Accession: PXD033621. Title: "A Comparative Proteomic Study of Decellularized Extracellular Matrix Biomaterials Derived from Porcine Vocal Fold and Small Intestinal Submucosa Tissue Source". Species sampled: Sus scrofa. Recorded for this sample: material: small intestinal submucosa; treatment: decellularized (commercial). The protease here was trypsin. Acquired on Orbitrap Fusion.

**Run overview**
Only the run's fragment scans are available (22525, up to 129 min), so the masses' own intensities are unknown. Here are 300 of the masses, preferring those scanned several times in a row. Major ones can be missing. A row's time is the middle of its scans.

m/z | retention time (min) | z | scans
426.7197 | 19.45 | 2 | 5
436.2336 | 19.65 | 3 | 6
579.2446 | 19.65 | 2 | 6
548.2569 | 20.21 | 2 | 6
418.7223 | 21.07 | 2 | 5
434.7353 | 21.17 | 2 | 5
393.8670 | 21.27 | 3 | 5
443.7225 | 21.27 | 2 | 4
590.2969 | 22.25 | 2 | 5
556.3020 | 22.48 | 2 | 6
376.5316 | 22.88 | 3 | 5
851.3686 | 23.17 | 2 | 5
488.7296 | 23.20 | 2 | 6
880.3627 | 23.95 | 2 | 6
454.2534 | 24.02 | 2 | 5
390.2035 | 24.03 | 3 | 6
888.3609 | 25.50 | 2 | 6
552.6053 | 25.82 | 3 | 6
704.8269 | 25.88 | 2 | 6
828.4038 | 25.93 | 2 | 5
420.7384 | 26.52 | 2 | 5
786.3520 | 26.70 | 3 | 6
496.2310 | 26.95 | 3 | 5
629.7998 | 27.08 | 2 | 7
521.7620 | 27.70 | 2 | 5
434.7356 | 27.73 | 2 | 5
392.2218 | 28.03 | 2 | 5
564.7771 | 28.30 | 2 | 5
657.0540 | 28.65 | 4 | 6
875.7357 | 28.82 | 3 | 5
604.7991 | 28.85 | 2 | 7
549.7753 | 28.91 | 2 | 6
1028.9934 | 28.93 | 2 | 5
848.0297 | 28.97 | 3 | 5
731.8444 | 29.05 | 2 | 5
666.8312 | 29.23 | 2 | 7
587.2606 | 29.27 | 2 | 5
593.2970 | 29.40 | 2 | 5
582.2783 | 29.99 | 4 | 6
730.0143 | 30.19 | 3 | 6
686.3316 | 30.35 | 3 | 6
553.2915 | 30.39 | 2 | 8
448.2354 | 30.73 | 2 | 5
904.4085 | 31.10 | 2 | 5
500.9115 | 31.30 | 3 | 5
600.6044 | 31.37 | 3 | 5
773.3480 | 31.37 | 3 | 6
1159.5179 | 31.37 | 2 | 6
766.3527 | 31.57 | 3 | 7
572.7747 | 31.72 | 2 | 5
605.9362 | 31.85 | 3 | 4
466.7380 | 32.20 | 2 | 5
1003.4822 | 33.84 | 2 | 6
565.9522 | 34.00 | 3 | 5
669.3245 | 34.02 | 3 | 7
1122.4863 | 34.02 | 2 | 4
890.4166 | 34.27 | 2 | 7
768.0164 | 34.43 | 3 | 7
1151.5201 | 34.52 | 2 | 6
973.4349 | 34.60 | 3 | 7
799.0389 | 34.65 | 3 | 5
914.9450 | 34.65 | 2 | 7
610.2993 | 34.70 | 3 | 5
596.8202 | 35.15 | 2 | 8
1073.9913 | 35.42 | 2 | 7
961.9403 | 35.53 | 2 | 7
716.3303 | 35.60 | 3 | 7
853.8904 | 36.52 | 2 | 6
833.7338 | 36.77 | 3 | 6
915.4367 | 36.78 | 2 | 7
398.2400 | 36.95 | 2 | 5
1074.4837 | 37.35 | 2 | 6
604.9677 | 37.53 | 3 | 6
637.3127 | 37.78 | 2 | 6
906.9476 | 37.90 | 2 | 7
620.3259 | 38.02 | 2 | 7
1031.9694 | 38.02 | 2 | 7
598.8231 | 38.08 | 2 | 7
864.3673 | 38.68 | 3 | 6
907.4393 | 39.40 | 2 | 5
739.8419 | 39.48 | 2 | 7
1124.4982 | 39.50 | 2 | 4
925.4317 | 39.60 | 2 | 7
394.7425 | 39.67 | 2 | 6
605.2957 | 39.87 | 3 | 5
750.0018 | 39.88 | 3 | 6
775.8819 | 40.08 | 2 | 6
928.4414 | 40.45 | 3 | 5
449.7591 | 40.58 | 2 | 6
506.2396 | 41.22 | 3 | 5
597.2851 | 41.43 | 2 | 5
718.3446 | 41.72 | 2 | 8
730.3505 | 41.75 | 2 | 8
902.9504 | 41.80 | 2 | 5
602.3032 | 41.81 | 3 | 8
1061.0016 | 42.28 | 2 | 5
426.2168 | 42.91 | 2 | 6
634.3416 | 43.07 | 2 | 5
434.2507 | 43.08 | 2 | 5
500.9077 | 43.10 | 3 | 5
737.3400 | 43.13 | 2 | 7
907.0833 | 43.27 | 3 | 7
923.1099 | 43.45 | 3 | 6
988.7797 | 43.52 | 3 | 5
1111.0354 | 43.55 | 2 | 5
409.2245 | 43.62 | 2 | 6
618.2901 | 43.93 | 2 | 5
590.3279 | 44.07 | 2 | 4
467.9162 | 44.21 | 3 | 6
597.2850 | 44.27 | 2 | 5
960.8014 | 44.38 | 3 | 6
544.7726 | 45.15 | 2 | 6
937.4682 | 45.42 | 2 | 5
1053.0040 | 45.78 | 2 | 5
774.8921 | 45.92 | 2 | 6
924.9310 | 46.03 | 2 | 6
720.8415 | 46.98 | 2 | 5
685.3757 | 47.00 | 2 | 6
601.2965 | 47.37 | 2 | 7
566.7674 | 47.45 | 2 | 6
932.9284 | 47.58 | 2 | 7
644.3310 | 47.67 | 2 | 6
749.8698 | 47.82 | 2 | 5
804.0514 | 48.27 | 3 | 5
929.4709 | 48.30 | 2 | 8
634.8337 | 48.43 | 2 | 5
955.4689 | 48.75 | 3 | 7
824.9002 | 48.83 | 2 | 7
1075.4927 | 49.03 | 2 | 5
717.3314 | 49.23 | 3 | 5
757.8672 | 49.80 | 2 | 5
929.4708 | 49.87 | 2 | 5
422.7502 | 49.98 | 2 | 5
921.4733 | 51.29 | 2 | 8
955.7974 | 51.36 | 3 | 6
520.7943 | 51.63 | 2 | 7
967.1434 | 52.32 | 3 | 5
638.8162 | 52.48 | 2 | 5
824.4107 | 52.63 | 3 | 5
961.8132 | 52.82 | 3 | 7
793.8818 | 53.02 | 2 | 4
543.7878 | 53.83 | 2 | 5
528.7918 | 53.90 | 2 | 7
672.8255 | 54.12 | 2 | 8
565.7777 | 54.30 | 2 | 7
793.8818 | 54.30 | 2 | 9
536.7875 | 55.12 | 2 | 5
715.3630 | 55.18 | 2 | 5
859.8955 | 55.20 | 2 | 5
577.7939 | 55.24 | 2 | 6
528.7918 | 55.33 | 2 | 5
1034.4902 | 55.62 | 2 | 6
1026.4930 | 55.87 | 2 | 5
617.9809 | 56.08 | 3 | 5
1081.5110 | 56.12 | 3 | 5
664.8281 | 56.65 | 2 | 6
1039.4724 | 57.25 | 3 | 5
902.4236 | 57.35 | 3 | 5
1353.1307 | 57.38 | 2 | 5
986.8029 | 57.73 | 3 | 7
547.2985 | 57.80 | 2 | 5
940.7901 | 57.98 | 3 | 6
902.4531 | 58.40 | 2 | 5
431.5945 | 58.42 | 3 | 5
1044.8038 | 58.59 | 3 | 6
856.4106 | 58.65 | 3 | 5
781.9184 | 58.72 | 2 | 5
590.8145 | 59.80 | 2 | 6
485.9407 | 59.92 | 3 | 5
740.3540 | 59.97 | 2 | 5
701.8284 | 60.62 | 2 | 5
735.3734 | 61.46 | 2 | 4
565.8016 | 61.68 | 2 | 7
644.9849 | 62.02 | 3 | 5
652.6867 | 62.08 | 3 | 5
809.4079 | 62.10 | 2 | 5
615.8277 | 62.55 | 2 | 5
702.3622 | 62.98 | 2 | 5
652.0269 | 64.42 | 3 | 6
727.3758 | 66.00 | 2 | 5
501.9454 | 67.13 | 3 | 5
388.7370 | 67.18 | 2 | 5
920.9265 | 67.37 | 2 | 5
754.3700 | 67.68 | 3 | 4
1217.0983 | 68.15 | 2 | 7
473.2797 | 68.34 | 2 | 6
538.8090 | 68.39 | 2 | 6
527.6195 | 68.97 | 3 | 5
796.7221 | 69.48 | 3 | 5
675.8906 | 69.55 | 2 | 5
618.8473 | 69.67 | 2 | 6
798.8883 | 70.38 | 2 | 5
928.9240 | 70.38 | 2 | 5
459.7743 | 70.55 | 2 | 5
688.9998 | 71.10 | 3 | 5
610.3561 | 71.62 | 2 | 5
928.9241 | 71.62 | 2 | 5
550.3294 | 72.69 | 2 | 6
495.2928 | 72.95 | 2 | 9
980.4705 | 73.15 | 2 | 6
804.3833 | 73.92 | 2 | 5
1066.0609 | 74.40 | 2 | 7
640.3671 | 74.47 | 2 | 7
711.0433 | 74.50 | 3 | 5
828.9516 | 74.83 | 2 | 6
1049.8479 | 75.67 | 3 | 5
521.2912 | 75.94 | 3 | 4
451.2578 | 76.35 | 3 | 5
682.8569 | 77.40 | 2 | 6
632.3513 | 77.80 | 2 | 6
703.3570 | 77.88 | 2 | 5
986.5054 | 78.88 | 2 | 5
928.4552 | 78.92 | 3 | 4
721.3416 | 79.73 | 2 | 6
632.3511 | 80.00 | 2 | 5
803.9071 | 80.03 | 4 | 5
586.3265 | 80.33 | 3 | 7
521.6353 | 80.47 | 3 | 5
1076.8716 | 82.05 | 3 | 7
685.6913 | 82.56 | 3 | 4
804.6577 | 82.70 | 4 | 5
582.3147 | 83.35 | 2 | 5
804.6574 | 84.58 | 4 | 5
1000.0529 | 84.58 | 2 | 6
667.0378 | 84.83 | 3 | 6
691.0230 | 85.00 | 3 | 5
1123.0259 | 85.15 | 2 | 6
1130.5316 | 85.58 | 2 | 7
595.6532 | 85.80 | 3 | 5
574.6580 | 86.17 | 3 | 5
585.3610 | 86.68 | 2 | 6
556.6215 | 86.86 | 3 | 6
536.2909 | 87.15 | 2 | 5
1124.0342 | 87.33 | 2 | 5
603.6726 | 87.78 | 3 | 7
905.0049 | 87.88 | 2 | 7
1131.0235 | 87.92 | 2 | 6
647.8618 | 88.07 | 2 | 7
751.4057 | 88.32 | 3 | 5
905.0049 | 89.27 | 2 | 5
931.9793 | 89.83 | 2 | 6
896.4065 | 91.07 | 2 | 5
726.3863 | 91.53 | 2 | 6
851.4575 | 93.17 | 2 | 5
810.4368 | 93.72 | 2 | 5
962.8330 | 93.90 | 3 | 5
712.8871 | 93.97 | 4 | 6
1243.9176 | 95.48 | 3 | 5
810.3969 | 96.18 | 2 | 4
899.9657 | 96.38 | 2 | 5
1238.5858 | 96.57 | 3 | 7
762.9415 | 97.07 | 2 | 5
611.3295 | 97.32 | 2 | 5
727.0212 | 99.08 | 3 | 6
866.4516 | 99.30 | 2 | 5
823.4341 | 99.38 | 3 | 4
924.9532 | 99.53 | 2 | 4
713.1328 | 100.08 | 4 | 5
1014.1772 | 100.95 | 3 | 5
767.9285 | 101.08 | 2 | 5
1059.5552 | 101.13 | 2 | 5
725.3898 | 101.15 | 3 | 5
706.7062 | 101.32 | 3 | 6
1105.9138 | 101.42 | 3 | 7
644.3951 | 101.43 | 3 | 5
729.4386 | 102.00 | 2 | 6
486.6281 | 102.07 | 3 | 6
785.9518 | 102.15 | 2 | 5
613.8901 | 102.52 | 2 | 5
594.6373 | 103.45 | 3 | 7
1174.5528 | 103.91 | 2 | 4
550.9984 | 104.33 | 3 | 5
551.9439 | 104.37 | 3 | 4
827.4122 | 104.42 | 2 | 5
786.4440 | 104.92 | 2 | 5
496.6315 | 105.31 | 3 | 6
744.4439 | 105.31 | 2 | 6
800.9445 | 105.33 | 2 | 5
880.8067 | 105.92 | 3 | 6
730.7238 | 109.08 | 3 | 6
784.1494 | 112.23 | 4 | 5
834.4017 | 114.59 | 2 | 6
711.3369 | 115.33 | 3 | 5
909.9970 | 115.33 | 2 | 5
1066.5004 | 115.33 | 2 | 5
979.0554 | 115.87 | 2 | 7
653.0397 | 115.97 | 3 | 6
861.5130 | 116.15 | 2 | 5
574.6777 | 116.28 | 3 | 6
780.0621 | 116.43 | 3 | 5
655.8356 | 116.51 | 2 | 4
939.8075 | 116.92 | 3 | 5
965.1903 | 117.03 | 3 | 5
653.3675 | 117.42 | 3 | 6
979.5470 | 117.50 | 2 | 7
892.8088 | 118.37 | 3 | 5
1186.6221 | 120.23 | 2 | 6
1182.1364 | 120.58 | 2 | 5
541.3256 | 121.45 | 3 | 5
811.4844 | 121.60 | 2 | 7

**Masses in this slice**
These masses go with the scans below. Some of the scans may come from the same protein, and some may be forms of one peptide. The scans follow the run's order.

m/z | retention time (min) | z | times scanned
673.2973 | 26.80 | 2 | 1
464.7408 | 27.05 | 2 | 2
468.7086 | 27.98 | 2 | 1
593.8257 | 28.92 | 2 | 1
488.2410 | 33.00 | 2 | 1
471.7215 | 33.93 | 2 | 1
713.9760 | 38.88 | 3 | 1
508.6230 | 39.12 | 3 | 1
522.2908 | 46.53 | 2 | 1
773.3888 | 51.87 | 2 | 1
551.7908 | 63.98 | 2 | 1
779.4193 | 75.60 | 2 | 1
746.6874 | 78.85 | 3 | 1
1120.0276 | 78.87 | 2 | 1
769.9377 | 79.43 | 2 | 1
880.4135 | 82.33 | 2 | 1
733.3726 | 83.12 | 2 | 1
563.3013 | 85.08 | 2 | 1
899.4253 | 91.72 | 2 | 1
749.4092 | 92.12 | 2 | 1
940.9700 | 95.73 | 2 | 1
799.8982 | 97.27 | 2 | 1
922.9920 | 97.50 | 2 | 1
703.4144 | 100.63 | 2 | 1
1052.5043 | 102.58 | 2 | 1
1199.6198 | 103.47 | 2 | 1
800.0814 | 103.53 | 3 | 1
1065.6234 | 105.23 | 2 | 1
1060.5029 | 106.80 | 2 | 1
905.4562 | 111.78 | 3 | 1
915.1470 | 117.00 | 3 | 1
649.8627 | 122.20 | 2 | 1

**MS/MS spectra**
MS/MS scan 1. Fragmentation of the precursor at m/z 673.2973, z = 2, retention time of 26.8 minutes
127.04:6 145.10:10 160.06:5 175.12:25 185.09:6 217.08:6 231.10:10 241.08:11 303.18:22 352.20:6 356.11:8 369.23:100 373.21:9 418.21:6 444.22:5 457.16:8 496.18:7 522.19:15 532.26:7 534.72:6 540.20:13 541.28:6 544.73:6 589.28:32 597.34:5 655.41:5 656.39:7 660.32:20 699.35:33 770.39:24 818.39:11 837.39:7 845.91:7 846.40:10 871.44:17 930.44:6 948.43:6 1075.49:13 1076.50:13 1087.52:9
Ranked matches:
- EEDTTAGTGDPPR (prob. 0.99)
Protein: Ubiquitin carboxyl-terminal hydrolase 5 (USP5, A0A8D0WW96)
Marked peaks: y(1) 175.12 | internal DT 217.08 | a(2) 231.10 | b(2)-H2O 241.08 | y(3)-NH3 352.20 | b(3)-H2O 356.11 | y(3) 369.23 | b(4)-H2O 457.16 | y(5) 541.28 | y(7) 699.35 | y(8) 770.39 | y(9) 871.44 | y(11) 1087.52

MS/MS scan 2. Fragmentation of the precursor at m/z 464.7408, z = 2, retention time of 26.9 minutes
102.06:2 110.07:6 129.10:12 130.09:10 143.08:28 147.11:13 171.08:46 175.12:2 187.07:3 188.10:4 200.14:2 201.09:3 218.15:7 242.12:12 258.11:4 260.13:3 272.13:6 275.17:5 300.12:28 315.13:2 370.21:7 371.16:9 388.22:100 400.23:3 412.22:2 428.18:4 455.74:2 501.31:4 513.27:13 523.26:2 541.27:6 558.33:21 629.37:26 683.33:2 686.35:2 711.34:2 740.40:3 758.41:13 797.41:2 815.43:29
Ranked matches:
- [+42.0106]-ADAAASPVGK (prob. 0.60)
- none of these (prob. 0.40)
Protein: Lysine-specific demethylase (KDM3B, A0A8D1FZF4), if the peptide is right
Marked peaks: y(1)-H2O 129.10 | y(1)-NH3 130.09 | y(1) 147.11 | a(2) 201.09 | internal DAA 258.11 | a(3) 272.13 | b(3) 300.12 | b(4) 371.16 | parent-H2O^2+ 455.74 | y(6) 558.33 | y(7) 629.37 | y(9) 815.43

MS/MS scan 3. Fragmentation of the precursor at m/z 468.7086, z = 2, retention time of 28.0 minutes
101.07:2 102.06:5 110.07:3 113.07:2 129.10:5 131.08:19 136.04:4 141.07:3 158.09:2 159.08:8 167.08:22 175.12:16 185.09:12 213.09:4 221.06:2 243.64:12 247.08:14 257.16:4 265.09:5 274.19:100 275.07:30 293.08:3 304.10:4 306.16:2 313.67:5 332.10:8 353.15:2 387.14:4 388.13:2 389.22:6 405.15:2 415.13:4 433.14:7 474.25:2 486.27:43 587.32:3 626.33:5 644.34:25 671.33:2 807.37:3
Ranked matches:
- EM[+31.9898]GTPDVR (prob. 0.90)
Protein: Large ribosomal subunit protein eL31 (RPL31, P62901)
Marked peaks: a(1) 102.06 | internal GT-CO 131.08 | internal GT-H2O 141.07 | y(1)-NH3 158.09 | internal GT 159.08 | y(1) 175.12 | internal PD-CO 185.09 | internal PD 213.09 | internal M[+31.9898]G 221.06 | y(4)^2+ 243.64 | y(2)-NH3 257.16 | a(2) 265.09 | y(2) 274.19 | b(2)-H2O 275.07 | b(2) 293.08 | y(6)-H2O^2+ 313.67 | b(3)-H2O 332.10 | y(3) 389.22 | b(4)-H2O 433.14 | y(4) 486.27 | y(5) 587.32 | y(6)-H2O 626.33 | y(6) 644.34 | y(7) 807.37

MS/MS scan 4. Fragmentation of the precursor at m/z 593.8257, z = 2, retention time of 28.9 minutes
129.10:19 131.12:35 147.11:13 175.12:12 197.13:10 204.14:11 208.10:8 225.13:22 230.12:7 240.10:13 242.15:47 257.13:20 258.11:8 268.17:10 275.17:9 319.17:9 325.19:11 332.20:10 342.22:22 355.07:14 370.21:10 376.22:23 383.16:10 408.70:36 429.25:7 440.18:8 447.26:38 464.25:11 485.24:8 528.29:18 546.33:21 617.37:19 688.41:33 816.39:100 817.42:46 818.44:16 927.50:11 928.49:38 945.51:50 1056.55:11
Ranked matches:
- LQQEAAVATQK (prob. 0.99)
Protein: Plectin (A0A480IPA8)
Marked peaks: y(1)-H2O 129.10 | y(1) 147.11 | b(2)-NH3 225.13 | internal TQ 230.12 | internal QE-H2O 240.10 | b(2) 242.15 | internal QQ 257.13 | internal QE 258.11 | y(2) 275.17 | a(3) 342.22 | b(3) 370.21 | y(3) 376.22 | y(4)-H2O 429.25 | y(4) 447.26 | y(9)-H2O^2+ 464.25 | y(10)-H2O^2+ 528.29 | y(5) 546.33 | y(6) 617.37 | y(7) 688.41 | y(9)-H2O 927.50 | y(9)-NH3 928.49 | y(9) 945.51 | y(10)-NH3 1056.55

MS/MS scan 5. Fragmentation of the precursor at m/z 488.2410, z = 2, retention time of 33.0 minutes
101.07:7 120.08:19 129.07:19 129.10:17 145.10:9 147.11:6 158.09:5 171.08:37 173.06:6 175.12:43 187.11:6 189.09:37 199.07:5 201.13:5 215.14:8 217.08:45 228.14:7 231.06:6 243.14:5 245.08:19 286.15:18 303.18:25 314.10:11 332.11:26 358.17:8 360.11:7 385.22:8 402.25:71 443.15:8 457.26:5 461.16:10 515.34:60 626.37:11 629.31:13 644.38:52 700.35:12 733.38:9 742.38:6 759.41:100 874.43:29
Ranked matches:
- TDDEIVQR (prob. 0.99)
Protein: a variant or close relative of Endoplasmin (HSP90B1, Q29092)
Marked peaks: Q immonium 101.07 | y(1)-NH3 158.09 | y(1) 175.12 | a(2) 189.09 | b(2)-H2O 199.07 | internal EI-CO 215.14 | b(2) 217.08 | internal VQ 228.14 | internal DD 231.06 | internal EI 243.14 | internal DE 245.08 | y(2)-NH3 286.15 | y(2) 303.18 | b(3)-H2O 314.10 | b(3) 332.11 | internal DEI 358.17 | internal DDE 360.11 | y(3)-NH3 385.22 | y(3) 402.25 | b(4)-H2O 443.15 | b(4) 461.16 | y(4) 515.34 | y(5)-H2O 626.37 | y(5) 644.38 | y(6)-NH3 742.38 | y(6) 759.41 | y(7) 874.43

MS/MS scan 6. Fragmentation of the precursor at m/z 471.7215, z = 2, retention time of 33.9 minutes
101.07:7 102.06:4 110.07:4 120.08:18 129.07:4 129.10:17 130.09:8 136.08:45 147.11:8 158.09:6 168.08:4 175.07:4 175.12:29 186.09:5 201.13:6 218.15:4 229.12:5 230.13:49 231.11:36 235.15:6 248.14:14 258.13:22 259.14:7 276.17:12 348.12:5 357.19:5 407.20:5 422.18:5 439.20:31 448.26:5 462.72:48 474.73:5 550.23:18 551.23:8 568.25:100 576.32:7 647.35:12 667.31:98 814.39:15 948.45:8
Ranked matches:
- QFVEM[+31.9898]TR (prob. 0.90)
Protein: Coatomer subunit delta (ARCN1, A0A287AL76)
Marked peaks: a(1) 101.07 | E immonium 102.06 | F immonium 120.08 | y(1)-NH3 158.09 | y(1) 175.12 | internal VE-CO 201.13 | internal VE 229.12 | a(2) 248.14 | b(2)-H2O 258.13 | y(2)-NH3 259.14 | y(2) 276.17 | b(3)-H2O 357.19 | y(3)-NH3 422.18 | y(3) 439.20 | parent-H2O^2+ 462.72 | y(4)-H2O 550.23 | y(4) 568.25 | y(5) 667.31 | y(6) 814.39

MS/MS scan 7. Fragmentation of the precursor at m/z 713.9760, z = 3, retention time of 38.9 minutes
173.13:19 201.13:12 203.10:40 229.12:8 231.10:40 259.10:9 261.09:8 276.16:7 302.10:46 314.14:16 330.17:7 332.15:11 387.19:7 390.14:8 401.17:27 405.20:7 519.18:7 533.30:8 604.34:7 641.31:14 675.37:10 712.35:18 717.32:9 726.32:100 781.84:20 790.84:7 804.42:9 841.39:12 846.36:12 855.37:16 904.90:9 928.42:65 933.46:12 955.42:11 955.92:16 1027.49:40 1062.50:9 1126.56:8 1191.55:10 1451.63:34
Ranked matches:
- TETVEEPM[+31.9898]EEEEAAKEEK (prob. 0.85)
- none of these (prob. 0.15)
Protein: Endoplasmin (HSP90B1, Q29092)
Marked peaks: internal TV-CO 173.13 | internal TV 201.13 | y(3)^2+ 203.10 | internal VE 229.12 | b(2) 231.10 | internal EE 259.10 | internal PM[+31.9898] 261.09 | y(2) 276.16 | b(3)-H2O 314.14 | internal ETV 330.17 | b(3) 332.15 | y(3)-H2O 387.19 | internal EPM[+31.9898] 390.14 | internal EEAA 401.17 | y(3) 405.20 | internal EEPM[+31.9898] 519.18 | y(4) 533.30 | y(5) 604.34 | y(6) 675.37 | y(12)-H2O^2+ 717.32 | y(12)^2+ 726.32 | y(13)-H2O^2+ 781.84 | y(13)^2+ 790.84 | y(7) 804.42 | y(14)-H2O^2+ 846.36 | y(14)^2+ 855.37 | y(15)^2+ 904.90 | y(8) 933.46 | y(16)^2+ 955.42 | y(16)^2+ isotope 955.92 | y(9) 1062.50 | y(10) 1191.55 | y(12) 1451.63

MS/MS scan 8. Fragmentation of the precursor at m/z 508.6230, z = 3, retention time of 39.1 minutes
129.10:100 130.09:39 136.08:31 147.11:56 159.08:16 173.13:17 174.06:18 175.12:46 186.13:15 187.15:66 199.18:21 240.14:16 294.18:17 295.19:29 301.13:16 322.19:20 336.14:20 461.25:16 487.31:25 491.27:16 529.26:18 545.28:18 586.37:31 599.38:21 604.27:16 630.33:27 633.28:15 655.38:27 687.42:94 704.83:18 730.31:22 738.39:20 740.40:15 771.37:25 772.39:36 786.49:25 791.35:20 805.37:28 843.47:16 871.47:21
Ranked matches:
- TLKEEHVTVAQLR (prob. 0.99)
Protein: Plectin (A0A480IPA8)
Marked peaks: y(1) 175.12 | a(2) 187.15 | b(8)-NH3^2+ 461.25 | y(4) 487.31 | y(5) 586.37 | y(11)^2+ 655.38 | y(6) 687.42 | b(6) 738.39 | y(7) 786.49

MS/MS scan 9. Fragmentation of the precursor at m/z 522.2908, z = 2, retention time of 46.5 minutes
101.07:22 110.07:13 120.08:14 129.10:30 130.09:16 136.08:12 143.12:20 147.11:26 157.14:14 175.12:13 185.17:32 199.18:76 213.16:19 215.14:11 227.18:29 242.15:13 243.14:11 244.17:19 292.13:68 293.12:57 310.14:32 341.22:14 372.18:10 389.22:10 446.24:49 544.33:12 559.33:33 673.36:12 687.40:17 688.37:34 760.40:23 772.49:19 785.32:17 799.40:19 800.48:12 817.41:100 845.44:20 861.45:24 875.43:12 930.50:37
Ranked matches:
- LLEENIGQK (prob. 0.98)
Protein: Uncharacterized protein (A0A4X1V712)
Marked peaks: Q immonium 101.07 | y(1)-H2O 129.10 | y(1)-NH3 130.09 | y(1) 147.11 | a(2) 199.18 | b(2) 227.18 | internal LEE 372.18 | y(5) 559.33 | y(6) 688.37 | y(7)-H2O 799.40 | y(7) 817.41 | y(8) 930.50

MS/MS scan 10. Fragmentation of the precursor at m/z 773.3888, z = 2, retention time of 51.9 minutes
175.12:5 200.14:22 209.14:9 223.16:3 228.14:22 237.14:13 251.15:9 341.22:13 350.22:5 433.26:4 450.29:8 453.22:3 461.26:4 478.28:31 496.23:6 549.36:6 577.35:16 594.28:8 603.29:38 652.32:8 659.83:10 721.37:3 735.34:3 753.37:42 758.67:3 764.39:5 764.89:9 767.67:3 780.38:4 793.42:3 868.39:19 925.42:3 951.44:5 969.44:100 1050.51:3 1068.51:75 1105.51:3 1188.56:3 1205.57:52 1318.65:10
Ranked matches:
- NLLHVTDTGVGM[+31.9898]TR (prob. 0.85)
- none of these (prob. 0.15)
Protein: Endoplasmin (HSP90B1, Q29092)
Marked peaks: y(1) 175.12 | a(2) 200.14 | internal HV-CO 209.14 | internal LH-CO 223.16 | b(2) 228.14 | internal HV 237.14 | internal LH 251.15 | b(3) 341.22 | internal LHV 350.22 | a(4) 450.29 | internal HVTD 453.22 | b(4)-NH3 461.26 | b(4) 478.28 | y(4) 496.23 | a(5) 549.36 | b(5) 577.35 | y(11)-H2O^2+ 594.28 | y(11)^2+ 603.29 | y(6) 652.32 | y(12)^2+ 659.83 | y(7) 753.37 | parent-H2O^2+ 764.39 | parent-NH3^2+ 764.89 | b(7) 793.42 | y(8) 868.39 | y(9) 969.44 | y(10) 1068.51 | y(11) 1205.57 | y(12) 1318.65

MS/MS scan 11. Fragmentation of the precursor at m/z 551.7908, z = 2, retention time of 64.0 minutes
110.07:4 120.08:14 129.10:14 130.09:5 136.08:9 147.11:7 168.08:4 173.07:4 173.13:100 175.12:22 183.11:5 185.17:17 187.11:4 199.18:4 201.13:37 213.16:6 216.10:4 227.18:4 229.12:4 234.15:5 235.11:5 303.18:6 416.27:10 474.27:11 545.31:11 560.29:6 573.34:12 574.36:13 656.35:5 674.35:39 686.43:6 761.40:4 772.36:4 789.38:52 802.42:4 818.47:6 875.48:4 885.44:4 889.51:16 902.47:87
Ranked matches:
- SILDEELQR (prob. 0.99)
Protein: Plectin (A0A480IPA8)
Marked peaks: a(2) 173.13 | y(1) 175.12 | b(2)-H2O 183.11 | internal IL-CO 199.18 | b(2) 201.13 | internal IL 227.18 | internal LD 229.12 | y(2) 303.18 | y(3) 416.27 | y(4) 545.31 | y(5)-H2O 656.35 | y(5) 674.35 | y(6)-NH3 772.36 | y(6) 789.38 | y(7)-NH3 885.44 | y(7) 902.47

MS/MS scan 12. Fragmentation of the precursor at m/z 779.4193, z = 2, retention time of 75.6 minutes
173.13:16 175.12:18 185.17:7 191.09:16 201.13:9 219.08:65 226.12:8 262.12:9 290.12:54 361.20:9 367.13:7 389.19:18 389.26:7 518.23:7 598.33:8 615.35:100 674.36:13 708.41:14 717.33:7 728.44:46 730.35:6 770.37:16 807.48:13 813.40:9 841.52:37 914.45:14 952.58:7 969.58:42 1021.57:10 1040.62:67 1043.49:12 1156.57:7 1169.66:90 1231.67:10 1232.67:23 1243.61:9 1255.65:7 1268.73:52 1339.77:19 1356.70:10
Ranked matches:
- M[+15.9949]AAVEAQLLPETLR (prob. 0.99)
Protein: Serpin domain-containing protein (A0A8D1KS61)
Marked peaks: y(1) 175.12 | a(2) 191.09 | b(2) 219.08 | b(3)-CH4SO 226.12 | a(3) 262.12 | b(3) 290.12 | a(4) 361.20 | b(4) 389.19 | y(3) 389.26 | b(5) 518.23 | y(5)-NH3 598.33 | y(5) 615.35 | b(7) 717.33 | y(6) 728.44 | y(7) 841.52 | y(8) 969.58 | y(9) 1040.62 | y(10) 1169.66 | y(11) 1268.73 | y(12) 1339.77

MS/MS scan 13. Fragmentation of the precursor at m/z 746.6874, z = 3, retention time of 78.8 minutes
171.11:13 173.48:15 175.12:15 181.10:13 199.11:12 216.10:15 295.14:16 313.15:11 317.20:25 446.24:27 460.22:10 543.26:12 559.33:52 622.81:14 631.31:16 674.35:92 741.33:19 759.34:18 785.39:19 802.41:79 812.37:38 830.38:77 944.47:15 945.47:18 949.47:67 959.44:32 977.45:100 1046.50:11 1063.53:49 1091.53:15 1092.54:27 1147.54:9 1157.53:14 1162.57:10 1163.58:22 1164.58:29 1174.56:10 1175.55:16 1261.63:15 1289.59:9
Ranked matches:
- ELYHSEAFPTNFQDLEAAR (prob. 0.99)
Protein: a variant or close relative of Serpin domain-containing protein (A0A8D1KS61)
Marked peaks: internal PT-CO 171.11 | y(1) 175.12 | internal PT-H2O 181.10 | internal PT 199.11 | internal TN 216.10 | internal PTN-H2O 295.14 | internal PTN 313.15 | y(3) 317.20 | y(4) 446.24 | internal FPTN 460.22 | b(4) 543.26 | y(5) 559.33 | y(11)-NH3^2+ 622.81 | y(11)^2+ 631.31 | y(6) 674.35 | b(6)-H2O 741.33 | b(6) 759.34 | y(7)-NH3 785.39 | y(7) 802.41 | b(7)-H2O 812.37 | b(7) 830.38 | b(8)-H2O 959.44 | b(8) 977.45 | y(9)-NH3 1046.50 | y(9) 1063.53 | y(10)-NH3 1147.54 | b(10)-H2O 1157.53 | y(10) 1164.58 | b(10) 1175.55 | y(11) 1261.63 | b(11) 1289.59

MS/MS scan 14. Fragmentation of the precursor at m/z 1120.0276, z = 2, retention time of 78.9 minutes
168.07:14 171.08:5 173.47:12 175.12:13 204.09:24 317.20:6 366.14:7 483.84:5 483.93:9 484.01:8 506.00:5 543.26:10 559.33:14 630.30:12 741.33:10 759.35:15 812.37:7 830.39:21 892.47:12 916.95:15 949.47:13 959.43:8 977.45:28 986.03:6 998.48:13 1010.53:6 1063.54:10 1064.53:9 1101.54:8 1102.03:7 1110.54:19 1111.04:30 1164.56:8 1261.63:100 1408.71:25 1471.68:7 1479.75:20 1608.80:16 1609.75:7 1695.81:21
Ranked matches:
- ELYHSEAFPTNFQDLEAAR with an M+1 precursor (prob. 0.99)
Protein: a variant or close relative of Serpin domain-containing protein (A0A8D1KS61)
Marked peaks: y(1) 175.12 | y(3) 317.20 | b(4) 543.26 | y(5) 559.33 | b(5) 630.30 | b(6)-H2O 741.33 | b(6) 759.35 | b(7)-H2O 812.37 | b(7) 830.39 | y(16)^2+ 916.95 | y(8) 949.47 | b(8)-H2O 959.43 | b(8) 977.45 | y(17)^2+ 998.48 | y(9) 1063.54 | parent-H2O^2+ 1110.54 | parent-NH3^2+ 1111.04 | y(10) 1164.56 | y(11) 1261.63 | y(12) 1408.71 | y(13) 1479.75 | y(14) 1608.80 | y(15) 1695.81

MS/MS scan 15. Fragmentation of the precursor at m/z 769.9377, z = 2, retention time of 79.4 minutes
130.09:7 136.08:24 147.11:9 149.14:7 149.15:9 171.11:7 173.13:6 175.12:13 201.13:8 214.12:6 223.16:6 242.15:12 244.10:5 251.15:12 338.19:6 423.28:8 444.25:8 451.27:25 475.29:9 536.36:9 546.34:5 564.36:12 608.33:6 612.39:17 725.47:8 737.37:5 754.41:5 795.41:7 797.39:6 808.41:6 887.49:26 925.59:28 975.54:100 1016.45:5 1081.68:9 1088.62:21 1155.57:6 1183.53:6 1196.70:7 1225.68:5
Ranked matches:
- LSIHLPLEVAYQR (prob. 0.90)
Protein: Plectin (A0A480IPA8)
Marked peaks: Y immonium 136.08 | internal VA 171.11 | a(2) 173.13 | y(1) 175.12 | b(2) 201.13 | internal IH-CO 223.16 | internal IH 251.15 | internal SIH 338.19 | a(4) 423.28 | b(4) 451.27 | a(5) 536.36 | b(5)-H2O 546.34 | b(5) 564.36 | y(8) 975.54 | y(9) 1088.62 | y(10) 1225.68

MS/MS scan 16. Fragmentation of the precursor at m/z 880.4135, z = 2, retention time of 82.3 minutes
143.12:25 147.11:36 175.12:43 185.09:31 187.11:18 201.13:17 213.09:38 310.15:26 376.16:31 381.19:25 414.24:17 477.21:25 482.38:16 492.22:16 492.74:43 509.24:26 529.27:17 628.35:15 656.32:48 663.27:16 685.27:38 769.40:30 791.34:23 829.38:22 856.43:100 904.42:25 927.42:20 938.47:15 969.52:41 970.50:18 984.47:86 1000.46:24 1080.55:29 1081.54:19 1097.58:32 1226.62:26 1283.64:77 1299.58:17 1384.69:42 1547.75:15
Ranked matches:
- DPYTGEQISLFQAM[+31.9898]K (prob. 0.90)
Protein: Plectin (A0A480IPA8)
Marked peaks: y(1) 147.11 | a(2) 185.09 | internal IS 201.13 | b(2) 213.09 | y(2) 310.15 | b(3) 376.16 | y(3) 381.19 | b(4) 477.21 | y(4)-NH3 492.22 | y(4) 509.24 | y(5) 656.32 | b(6) 663.27 | y(6) 769.40 | b(7) 791.34 | y(7) 856.43 | b(8) 904.42 | y(8) 969.52 | y(9)-NH3 1080.55 | y(9) 1097.58 | y(10) 1226.62 | y(11) 1283.64 | y(12) 1384.69 | y(13) 1547.75

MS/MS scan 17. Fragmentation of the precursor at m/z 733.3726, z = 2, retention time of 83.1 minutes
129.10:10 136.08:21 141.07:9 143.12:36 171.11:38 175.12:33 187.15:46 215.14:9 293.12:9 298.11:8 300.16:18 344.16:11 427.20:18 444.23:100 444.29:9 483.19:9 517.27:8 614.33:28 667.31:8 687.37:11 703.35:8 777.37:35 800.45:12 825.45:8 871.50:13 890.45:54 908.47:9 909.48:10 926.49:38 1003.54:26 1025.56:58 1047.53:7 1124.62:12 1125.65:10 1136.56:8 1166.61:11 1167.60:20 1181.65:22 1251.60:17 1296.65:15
Ranked matches:
- AVEYLLM[+31.9898]GIPGDR (prob. 0.90)
Protein: UV excision repair protein RAD23 (RAD23B, A0A4X1V8Z9)
Marked peaks: Y immonium 136.08 | a(2) 143.12 | b(2) 171.11 | y(1) 175.12 | internal EY 293.12 | b(3) 300.16 | y(4)-NH3 427.20 | y(4) 444.23 | y(6) 614.33 | y(7) 777.37 | y(8) 890.45 | y(9) 1003.54 | y(10) 1166.61

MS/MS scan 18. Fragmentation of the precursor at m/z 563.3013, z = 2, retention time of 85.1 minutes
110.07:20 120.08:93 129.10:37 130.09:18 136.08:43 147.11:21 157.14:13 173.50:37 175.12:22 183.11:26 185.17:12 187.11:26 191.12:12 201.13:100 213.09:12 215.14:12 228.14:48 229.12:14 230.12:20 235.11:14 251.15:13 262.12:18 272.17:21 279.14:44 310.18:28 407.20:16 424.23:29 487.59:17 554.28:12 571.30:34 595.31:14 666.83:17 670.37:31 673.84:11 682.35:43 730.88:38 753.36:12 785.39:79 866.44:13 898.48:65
Ranked matches:
- AGVLDVFNYK (prob. 0.99)
Protein: Interferon-induced, double-stranded RNA-activated protein kinase (EIF2AK2, A0A287BKF1)
Marked peaks: F immonium 120.08 | y(1)-H2O 129.10 | y(1)-NH3 130.09 | Y immonium 136.08 | y(1) 147.11 | internal LD-CO 201.13 | b(3) 228.14 | internal LD 229.12 | internal FN 262.12 | y(2) 310.18 | y(3)-NH3 407.20 | y(3) 424.23 | y(4) 571.30 | y(5) 670.37 | y(6) 785.39 | y(7) 898.48

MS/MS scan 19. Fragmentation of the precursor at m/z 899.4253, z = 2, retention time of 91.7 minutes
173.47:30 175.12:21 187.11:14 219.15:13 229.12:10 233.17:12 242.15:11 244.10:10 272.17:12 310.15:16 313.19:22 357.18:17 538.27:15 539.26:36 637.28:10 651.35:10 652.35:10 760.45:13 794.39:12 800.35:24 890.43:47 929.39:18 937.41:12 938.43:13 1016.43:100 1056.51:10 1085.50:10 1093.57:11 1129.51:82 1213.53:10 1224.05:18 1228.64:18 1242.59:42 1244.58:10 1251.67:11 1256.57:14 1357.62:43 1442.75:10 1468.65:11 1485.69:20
Ranked matches:
- QALQDLLSEYM[+31.9898]GNAGR (prob. 0.85)
- none of these (prob. 0.15)
Protein: Catenin alpha-1 (CTNNA1, A0A8D0SRV0)
Marked peaks: y(1) 175.12 | internal DL 229.12 | internal LQ 242.15 | internal QD 244.10 | b(3) 313.19 | internal LQD 357.18 | b(5)-H2O 538.27 | b(5)-NH3 539.26 | y(6) 637.28 | b(6)-H2O 651.35 | b(6)-NH3 652.35 | y(7) 800.35 | parent-H2O^2+ 890.43 | y(8) 929.39 | y(9) 1016.43 | y(10) 1129.51 | y(11) 1242.59 | y(12) 1357.62 | y(13)-NH3 1468.65 | y(13) 1485.69

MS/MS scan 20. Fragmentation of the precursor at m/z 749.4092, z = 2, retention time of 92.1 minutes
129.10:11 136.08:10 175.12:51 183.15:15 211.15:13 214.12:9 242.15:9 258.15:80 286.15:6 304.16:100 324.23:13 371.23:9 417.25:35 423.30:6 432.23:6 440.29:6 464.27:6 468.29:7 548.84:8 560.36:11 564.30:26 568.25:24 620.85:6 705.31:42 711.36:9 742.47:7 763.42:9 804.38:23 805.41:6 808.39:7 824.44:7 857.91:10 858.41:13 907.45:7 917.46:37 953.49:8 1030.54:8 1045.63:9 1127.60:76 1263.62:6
Ranked matches:
- SGILPILVHC[+47.9847]LER (prob. 0.90)
Protein: Importin subunit alpha (KPNA4, A0A8D1A1G7)
Marked peaks: y(1) 175.12 | internal LP-CO 183.15 | internal LP 211.15 | b(3) 258.15 | y(2)-H2O 286.15 | y(2) 304.16 | internal ILP 324.23 | b(4) 371.23 | y(3) 417.25 | internal PILV 423.30 | a(5) 440.29 | b(5) 468.29 | internal PILVH 560.36 | y(9)^2+ 564.30 | y(4) 568.25 | y(10)^2+ 620.85 | y(5) 705.31 | internal PILVHC[+47.9847] 711.36 | y(6) 804.38 | y(7) 917.46 | y(8) 1030.54 | y(9) 1127.60

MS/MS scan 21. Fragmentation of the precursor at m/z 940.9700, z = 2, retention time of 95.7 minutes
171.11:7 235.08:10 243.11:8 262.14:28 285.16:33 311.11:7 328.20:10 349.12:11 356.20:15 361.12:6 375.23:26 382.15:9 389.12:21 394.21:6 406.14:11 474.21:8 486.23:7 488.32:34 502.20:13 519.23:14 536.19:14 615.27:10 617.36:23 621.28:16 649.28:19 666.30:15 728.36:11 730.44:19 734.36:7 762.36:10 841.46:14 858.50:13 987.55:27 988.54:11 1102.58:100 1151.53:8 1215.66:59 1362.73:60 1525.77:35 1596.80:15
Ranked matches:
- LGNAM[+31.9898]FIDEQLELLDK (prob. 0.90)
Protein: Serpin domain-containing protein (A0A8D1KS61)
Marked peaks: b(2) 171.11 | internal AM[+31.9898] 235.08 | internal GNA 243.11 | y(2) 262.14 | b(3) 285.16 | internal M[+31.9898]F 311.11 | a(4) 328.20 | internal NAM[+31.9898] 349.12 | b(4) 356.20 | y(3) 375.23 | internal AM[+31.9898]F 382.15 | internal GNAM[+31.9898] 406.14 | internal IDEQ 486.23 | y(4) 488.32 | b(5)-NH3 502.20 | b(5) 519.23 | y(5) 617.36 | b(6)-NH3 649.28 | b(6) 666.30 | y(6) 730.44 | b(7)-NH3 762.36 | y(7) 858.50 | y(8) 987.55 | y(9) 1102.58 | y(10) 1215.66 | y(11) 1362.73 | y(12) 1525.77 | y(13) 1596.80

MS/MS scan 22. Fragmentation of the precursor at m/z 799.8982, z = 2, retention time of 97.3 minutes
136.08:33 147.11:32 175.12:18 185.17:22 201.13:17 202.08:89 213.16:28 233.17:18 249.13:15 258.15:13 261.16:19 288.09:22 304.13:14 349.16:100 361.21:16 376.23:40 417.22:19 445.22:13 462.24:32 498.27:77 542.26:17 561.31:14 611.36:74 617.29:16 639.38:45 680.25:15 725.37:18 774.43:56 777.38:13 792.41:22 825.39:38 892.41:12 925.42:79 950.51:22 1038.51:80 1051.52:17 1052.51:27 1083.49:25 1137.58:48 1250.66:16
Ranked matches:
- SNFLVLC[+47.9847]YLHDVK (prob. 0.90)
Protein: Prolyl endopeptidase (PREP, P23687)
Marked peaks: Y immonium 136.08 | y(1) 147.11 | internal LV-CO 185.17 | b(2) 202.08 | internal LV 213.16 | internal FL-CO 233.17 | internal FL 261.16 | b(3) 349.16 | y(3) 361.21 | b(4)-NH3 445.22 | b(4) 462.24 | y(4) 498.27 | b(5) 561.31 | y(5) 611.36 | y(6) 774.43 | b(7) 825.39 | y(7) 925.42 | y(8) 1038.51 | y(9) 1137.58 | y(10) 1250.66

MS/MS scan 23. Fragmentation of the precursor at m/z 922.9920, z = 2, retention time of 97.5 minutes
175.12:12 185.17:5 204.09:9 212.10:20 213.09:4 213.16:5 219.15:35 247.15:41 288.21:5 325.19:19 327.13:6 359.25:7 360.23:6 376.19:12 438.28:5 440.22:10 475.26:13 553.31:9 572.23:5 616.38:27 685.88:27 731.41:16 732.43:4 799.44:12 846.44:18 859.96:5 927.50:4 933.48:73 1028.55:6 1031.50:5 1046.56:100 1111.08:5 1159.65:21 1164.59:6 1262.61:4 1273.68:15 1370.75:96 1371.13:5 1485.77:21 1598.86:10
Ranked matches:
- VFLDPNILSDDGTVALR (prob. 0.99)
Protein: Prolyl endopeptidase (PREP, P23687)
Marked peaks: y(1) 175.12 | internal PN 212.10 | a(2) 219.15 | b(2) 247.15 | y(2) 288.21 | internal PNI 325.19 | internal DPN 327.13 | y(3) 359.25 | b(3) 360.23 | internal FLD 376.19 | internal PNIL 438.28 | internal LDPN 440.22 | b(4) 475.26 | y(6) 616.38 | y(13)^2+ 685.88 | y(7) 731.41 | b(7) 799.44 | y(8) 846.44 | y(9) 933.48 | y(10)-H2O 1028.55 | y(10) 1046.56 | y(11) 1159.65 | y(12) 1273.68 | y(13) 1370.75 | y(14) 1485.77 | y(15) 1598.86

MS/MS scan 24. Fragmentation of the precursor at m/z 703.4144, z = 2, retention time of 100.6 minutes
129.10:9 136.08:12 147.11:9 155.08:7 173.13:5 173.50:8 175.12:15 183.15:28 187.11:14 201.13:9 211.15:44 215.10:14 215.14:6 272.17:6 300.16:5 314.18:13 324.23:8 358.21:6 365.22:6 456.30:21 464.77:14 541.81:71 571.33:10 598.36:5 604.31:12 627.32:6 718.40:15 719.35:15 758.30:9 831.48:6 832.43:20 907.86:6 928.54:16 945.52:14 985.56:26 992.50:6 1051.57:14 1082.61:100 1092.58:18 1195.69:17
Ranked matches:
- IPLPGPLFDALPR (prob. 0.99)
Protein: Inositol polyphosphate-4-phosphatase type I A (A0A8D1BUE6)
Marked peaks: internal PG 155.08 | y(1) 175.12 | a(2) 183.15 | b(2) 211.15 | y(2) 272.17 | internal DAL 300.16 | b(3) 324.23 | internal PLPG 365.22 | y(4) 456.30 | y(8)^2+ 464.77 | y(10)^2+ 541.81 | y(5) 571.33 | y(11)^2+ 598.36 | internal PGPLFD 627.32 | y(6) 718.40 | y(7) 831.48 | y(8) 928.54 | y(9) 985.56 | y(10) 1082.61 | y(11) 1195.69

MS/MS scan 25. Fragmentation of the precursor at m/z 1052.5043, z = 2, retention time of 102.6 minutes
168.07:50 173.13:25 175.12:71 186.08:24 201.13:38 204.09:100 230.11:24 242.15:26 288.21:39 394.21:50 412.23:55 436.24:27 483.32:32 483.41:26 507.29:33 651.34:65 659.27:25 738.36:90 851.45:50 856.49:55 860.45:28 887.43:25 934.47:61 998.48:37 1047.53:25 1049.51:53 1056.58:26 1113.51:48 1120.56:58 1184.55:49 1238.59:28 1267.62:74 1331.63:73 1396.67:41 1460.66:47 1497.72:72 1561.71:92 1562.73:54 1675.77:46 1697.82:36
Ranked matches:
- AGTLSITEFADM[+15.9949]LSGSAGGFR (prob. 0.99)
Protein: Plectin (A0A480IPA8)
Marked peaks: y(1) 175.12 | b(3) 230.11 | b(5)-H2O 412.23 | y(4) 436.24 | y(8) 738.36 | y(9) 851.45 | y(10) 998.48 | y(11)-CH4SO 1049.51 | y(11) 1113.51 | y(12)-CH4SO 1120.56 | y(12) 1184.55 | y(13)-CH4SO 1267.62 | y(13) 1331.63 | y(14)-CH4SO 1396.67 | y(14) 1460.66 | y(15)-CH4SO 1497.72 | y(15) 1561.71 | y(17)-CH4SO 1697.82

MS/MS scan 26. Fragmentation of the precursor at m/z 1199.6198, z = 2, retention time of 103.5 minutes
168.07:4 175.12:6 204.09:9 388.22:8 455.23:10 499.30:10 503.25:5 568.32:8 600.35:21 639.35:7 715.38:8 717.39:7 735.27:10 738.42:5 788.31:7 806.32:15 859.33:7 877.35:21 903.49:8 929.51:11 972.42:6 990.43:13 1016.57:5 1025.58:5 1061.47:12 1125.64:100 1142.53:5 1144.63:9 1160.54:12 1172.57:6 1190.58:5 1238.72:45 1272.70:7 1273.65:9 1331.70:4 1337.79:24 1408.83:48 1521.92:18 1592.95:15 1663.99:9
Ranked matches:
- DSGM[+31.9898]PSGAAAIAVLPVTLDTPLNR (prob. 0.80)
- none of these (prob. 0.20)
Protein: Dihydropteridine reductase (QDPR, Q8MJ30), if the peptide is right
Marked peaks: y(1) 175.12 | internal PSGAAA 455.23 | y(4) 499.30 | y(5) 600.35 | y(6) 715.38 | b(8) 735.27 | b(10)-H2O 859.33 | b(10) 877.35 | y(8) 929.51 | b(11)-H2O 972.42 | b(11) 990.43 | b(12) 1061.47 | y(10) 1125.64 | b(13)-H2O 1142.53 | b(13) 1160.54 | y(11) 1238.72 | y(12) 1337.79 | y(13) 1408.83 | y(14) 1521.92 | y(15) 1592.95 | y(16) 1663.99

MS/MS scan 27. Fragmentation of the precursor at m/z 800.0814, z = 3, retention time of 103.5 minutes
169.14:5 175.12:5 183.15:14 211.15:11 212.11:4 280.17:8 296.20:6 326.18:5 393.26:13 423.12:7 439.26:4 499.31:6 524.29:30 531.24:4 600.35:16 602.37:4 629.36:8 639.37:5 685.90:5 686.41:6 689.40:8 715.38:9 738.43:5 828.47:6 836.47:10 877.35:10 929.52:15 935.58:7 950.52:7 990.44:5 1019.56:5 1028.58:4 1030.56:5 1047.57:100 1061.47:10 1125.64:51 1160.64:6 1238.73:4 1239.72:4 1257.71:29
Ranked matches:
- DSGM[+31.9898]PSGAAAIAVLPVTLDTPLNR (prob. 0.85)
- none of these (prob. 0.15)
Protein: Dihydropteridine reductase (QDPR, Q8MJ30)
Marked peaks: y(1) 175.12 | b(4) 423.12 | y(4) 499.31 | y(5) 600.35 | y(6) 715.38 | y(7) 828.47 | b(10) 877.35 | y(8) 929.52 | b(11) 990.44 | y(9) 1028.58 | b(12) 1061.47 | y(10) 1125.64 | y(11) 1238.73 | y(11) isotope 1239.72

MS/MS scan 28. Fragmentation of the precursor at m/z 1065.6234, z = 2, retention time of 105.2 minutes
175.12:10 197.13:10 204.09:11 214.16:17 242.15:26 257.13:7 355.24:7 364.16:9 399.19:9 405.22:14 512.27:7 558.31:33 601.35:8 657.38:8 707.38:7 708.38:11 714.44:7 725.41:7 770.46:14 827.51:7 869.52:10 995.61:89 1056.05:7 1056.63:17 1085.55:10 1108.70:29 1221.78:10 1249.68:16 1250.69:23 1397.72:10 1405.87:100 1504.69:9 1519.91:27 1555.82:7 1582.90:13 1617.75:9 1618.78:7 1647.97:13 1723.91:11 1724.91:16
Ranked matches:
- QIIQQNPSLLPALLQQIGR (prob. 0.99)
Protein: UV excision repair protein RAD23 (RAD23B, A0A4X1V8Z9)
Marked peaks: y(1) 175.12 | a(2) 214.16 | b(2) 242.15 | internal QQ 257.13 | b(3) 355.24 | y(5) 601.35 | b(6)-NH3 708.38 | y(6) 714.44 | b(6) 725.41 | y(7) 827.51 | y(9) 995.61 | parent-H2O^2+ 1056.63 | y(10) 1108.70 | y(11) 1221.78 | y(13) 1405.87 | y(14) 1519.91 | y(15) 1647.97

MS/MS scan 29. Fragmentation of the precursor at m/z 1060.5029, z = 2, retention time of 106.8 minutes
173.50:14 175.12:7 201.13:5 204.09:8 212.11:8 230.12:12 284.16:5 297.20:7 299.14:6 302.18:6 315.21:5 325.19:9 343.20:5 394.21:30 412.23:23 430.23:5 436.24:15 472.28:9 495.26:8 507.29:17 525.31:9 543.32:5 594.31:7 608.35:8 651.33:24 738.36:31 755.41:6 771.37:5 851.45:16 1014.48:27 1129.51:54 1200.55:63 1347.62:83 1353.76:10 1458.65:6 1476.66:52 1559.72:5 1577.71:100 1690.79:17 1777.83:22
Relative to scan 25, the neutral mass is about 16.00 Da heavier. The peaks in common include that scan's b(3), y(1), y(4), y(8) and y(9). Shifted by that mass: that scan's y(10) to 1014.48, y(11) to 1129.51, y(12) to 1200.55, y(13) to 1347.62, y(14) to 1476.66.
Ranked matches:
- AGTLSITEFADM[+31.9898]LSGSAGGFR (prob. 0.90)
Protein: Plectin (A0A480IPA8)
Marked peaks: y(1) 175.12 | internal LS 201.13 | b(3)-H2O 212.11 | b(3) 230.12 | internal TLS-H2O 284.16 | internal TLS 302.18 | a(4) 315.21 | b(4)-H2O 325.19 | b(4) 343.20 | b(5)-H2O 412.23 | b(5) 430.23 | y(4) 436.24 | b(6)-H2O 525.31 | b(6) 543.32 | y(6) 594.31 | y(7) 651.33 | y(8) 738.36 | b(8)-H2O 755.41 | y(9) 851.45 | y(10) 1014.48 | y(11) 1129.51 | y(12) 1200.55 | y(13) 1347.62 | y(14)-H2O 1458.65 | y(14) 1476.66 | y(15) 1577.71 | y(16) 1690.79 | y(17) 1777.83

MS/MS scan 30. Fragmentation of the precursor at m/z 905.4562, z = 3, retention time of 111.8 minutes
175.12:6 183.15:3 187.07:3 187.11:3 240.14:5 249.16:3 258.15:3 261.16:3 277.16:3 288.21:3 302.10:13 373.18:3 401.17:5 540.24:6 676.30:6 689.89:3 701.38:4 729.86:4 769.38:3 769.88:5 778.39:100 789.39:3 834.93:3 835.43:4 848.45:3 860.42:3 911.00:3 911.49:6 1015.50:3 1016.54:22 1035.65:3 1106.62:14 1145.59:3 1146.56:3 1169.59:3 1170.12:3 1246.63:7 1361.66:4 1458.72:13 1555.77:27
Ranked matches:
- DADVQFLASVLPPDTEPAFFEHLR (prob. 0.99)
Protein: Nicotinate phosphoribosyltransferase (A0A480KYX1)
Marked peaks: y(1) 175.12 | b(2) 187.07 | internal SV 187.11 | internal ASV-H2O 240.14 | internal ASV 258.15 | internal FL 261.16 | y(2) 288.21 | b(3) 302.10 | a(4) 373.18 | b(4) 401.17 | internal PPDTE 540.24 | b(6) 676.30 | y(5) 701.38 | y(12)^2+ 729.86 | y(13)-H2O^2+ 769.38 | y(13)-NH3^2+ 769.88 | y(13)^2+ 778.39 | b(7) 789.39 | y(14)^2+ 834.93 | y(14)^2+ isotope 835.43 | y(6) 848.45 | b(8) 860.42 | y(8) 1016.54 | y(9) 1145.59 | y(10) 1246.63 | y(11) 1361.66 | y(12) 1458.72 | y(13) 1555.77

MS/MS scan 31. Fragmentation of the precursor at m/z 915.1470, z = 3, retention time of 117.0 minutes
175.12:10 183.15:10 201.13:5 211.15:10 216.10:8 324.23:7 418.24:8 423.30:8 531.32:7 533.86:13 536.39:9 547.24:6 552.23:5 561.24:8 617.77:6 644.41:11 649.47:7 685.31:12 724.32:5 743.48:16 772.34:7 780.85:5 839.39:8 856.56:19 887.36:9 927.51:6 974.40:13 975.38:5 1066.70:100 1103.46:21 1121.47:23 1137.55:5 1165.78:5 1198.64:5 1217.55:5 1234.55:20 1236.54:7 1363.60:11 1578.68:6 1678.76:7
Ranked matches:
- AVM[+15.9949]DH[+15.9949]VSDSFLETNVPLLVLIEAAK (prob. 0.65)
- none of these (prob. 0.35)
Protein: Catenin alpha-1 (CTNNA1, A0A8D0SRV0), if the peptide is right
Marked peaks: internal PL-CO 183.15 | y(2)-NH3 201.13 | internal PL 211.15 | internal TN 216.10 | internal PLL 324.23 | y(4) 418.24 | internal VPLL 423.30 | y(5) 531.32 | y(10)^2+ 533.86 | internal PLLVL 536.39 | b(10)-H2O^2+ 552.23 | b(10)^2+ 561.24 | y(6) 644.41 | internal PLLVLI 649.47 | b(6) 685.31 | y(7) 743.48 | b(7) 772.34 | b(14)-H2O^2+ 780.85 | b(15)^2+ 839.39 | y(8) 856.56 | b(8) 887.36 | b(9) 974.40 | y(10) 1066.70 | b(10)-H2O 1103.46 | b(10) 1121.47 | y(11) 1165.78 | b(11) 1234.55 | b(12) 1363.60 | b(14) 1578.68

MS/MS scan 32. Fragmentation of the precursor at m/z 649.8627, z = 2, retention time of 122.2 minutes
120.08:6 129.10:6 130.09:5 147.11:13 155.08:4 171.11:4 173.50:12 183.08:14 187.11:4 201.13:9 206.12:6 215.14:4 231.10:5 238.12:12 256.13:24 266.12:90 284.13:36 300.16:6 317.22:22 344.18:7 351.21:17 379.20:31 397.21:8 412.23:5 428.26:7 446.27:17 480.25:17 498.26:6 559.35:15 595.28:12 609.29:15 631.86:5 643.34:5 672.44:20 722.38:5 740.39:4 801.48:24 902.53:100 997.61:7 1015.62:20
Ranked matches:
- [+27.9949]-GPTLTELLEGLK (prob. 0.90)
Protein: Serpin domain-containing protein (A0A8D1KS61)
Marked peaks: y(1)-H2O 129.10 | y(1)-NH3 130.09 | y(1) 147.11 | a(2) 155.08 | internal GL 171.11 | b(2) 183.08 | internal TL 215.14 | internal TE 231.10 | a(3) 256.13 | b(3)-H2O 266.12 | b(3) 284.13 | internal LEG 300.16 | y(3) 317.22 | internal LTE 344.18 | b(4)-H2O 379.20 | b(4) 397.21 | y(4)-H2O 428.26 | y(4) 446.27 | b(5)-H2O 480.25 | b(5) 498.26 | y(5) 559.35 | b(6)-H2O 609.29 | y(6) 672.44 | b(7)-H2O 722.38 | b(7) 740.39 | y(7) 801.48 | y(8) 902.53 | y(9)-H2O 997.61 | y(9) 1015.62

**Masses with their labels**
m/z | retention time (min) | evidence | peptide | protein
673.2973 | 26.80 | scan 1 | EEDTTAGTGDPPR | USP5
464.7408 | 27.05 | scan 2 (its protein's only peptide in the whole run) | [+42.0106]-ADAAASPVGK (uncertain) | KDM3B, if the peptide is right (rests on one peptide)
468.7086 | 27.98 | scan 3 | EM[+31.9898]GTPDVR | RPL31
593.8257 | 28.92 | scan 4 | LQQEAAVATQK | Plectin (A0A480IPA8)
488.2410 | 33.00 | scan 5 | TDDEIVQR | a variant or close relative of HSP90B1
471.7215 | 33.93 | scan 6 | QFVEM[+31.9898]TR | ARCN1
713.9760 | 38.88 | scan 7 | TETVEEPM[+31.9898]EEEEAAKEEK | HSP90B1
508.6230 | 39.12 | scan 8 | TLKEEHVTVAQLR | Plectin (A0A480IPA8)
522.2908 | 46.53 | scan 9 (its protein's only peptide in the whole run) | LLEENIGQK | Uncharacterized protein (A0A4X1V712) (rests on one peptide)
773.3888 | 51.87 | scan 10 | NLLHVTDTGVGM[+31.9898]TR | HSP90B1
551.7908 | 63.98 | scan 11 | SILDEELQR | Plectin (A0A480IPA8)
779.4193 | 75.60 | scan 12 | M[+15.9949]AAVEAQLLPETLR | Serpin domain-containing protein (A0A8D1KS61)
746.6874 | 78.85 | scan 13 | ELYHSEAFPTNFQDLEAAR | a variant or close relative of Serpin domain-containing protein (A0A8D1KS61)
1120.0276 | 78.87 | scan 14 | ELYHSEAFPTNFQDLEAAR with an M+1 precursor | a variant or close relative of Serpin domain-containing protein (A0A8D1KS61)
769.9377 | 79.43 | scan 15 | LSIHLPLEVAYQR | Plectin (A0A480IPA8)
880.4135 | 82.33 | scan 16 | DPYTGEQISLFQAM[+31.9898]K | Plectin (A0A480IPA8)
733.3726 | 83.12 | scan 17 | AVEYLLM[+31.9898]GIPGDR | RAD23B
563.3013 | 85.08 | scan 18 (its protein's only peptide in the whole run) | AGVLDVFNYK | EIF2AK2 (rests on one peptide)
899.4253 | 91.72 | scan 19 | QALQDLLSEYM[+31.9898]GNAGR | CTNNA1
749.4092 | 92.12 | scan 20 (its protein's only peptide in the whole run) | SGILPILVHC[+47.9847]LER | KPNA4 (rests on one peptide)
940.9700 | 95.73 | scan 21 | LGNAM[+31.9898]FIDEQLELLDK | Serpin domain-containing protein (A0A8D1KS61)
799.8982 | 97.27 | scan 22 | SNFLVLC[+47.9847]YLHDVK | PREP
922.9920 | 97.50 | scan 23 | VFLDPNILSDDGTVALR | PREP
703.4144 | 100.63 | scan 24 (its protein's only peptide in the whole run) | IPLPGPLFDALPR | Inositol polyphosphate-4-phosphatase type I A (A0A8D1BUE6) (rests on one peptide)
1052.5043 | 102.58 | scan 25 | AGTLSITEFADM[+15.9949]LSGSAGGFR | Plectin (A0A480IPA8)
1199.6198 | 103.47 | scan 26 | DSGM[+31.9898]PSGAAAIAVLPVTLDTPLNR (uncertain) | QDPR, if the peptide is right
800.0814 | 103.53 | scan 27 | DSGM[+31.9898]PSGAAAIAVLPVTLDTPLNR | QDPR
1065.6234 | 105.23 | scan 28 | QIIQQNPSLLPALLQQIGR | RAD23B
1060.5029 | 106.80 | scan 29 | AGTLSITEFADM[+31.9898]LSGSAGGFR | Plectin (A0A480IPA8)
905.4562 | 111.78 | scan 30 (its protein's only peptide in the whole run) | DADVQFLASVLPPDTEPAFFEHLR | Nicotinate phosphoribosyltransferase (A0A480KYX1) (rests on one peptide)
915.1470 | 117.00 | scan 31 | AVM[+15.9949]DH[+15.9949]VSDSFLETNVPLLVLIEAAK (uncertain) | CTNNA1, if the peptide is right
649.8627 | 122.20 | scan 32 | [+27.9949]-GPTLTELLEGLK | Serpin domain-containing protein (A0A8D1KS61)

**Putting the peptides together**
- Scans 4, 8, 11, 15, 16, 25 and 29: 6 peptides of Plectin (A0A480IPA8). These scans cover residues 1579-1591, 1723-1733, 2187-2195, 2763-2777, 3798-3810 and 4208-4228 of its 4531 residues.
- Scans 5, 7 and 10: 3 peptides of Endoplasmin (HSP90B1, Q29092) or of its close relatives.
- Scans 12, 13, 14, 21 and 32: 4 peptides of Serpin domain-containing protein (A0A8D1KS61) or of its close relatives.
- Scans 17 and 28: 2 peptides of UV excision repair protein RAD23 (RAD23B, A0A4X1V8Z9). These scans cover residues 226-238 and 294-312 of its 413 residues.
- Scans 22 and 23: 2 peptides of Prolyl endopeptidase (PREP, P23687). These scans cover residues 112-128 and 346-358 of its 710 residues.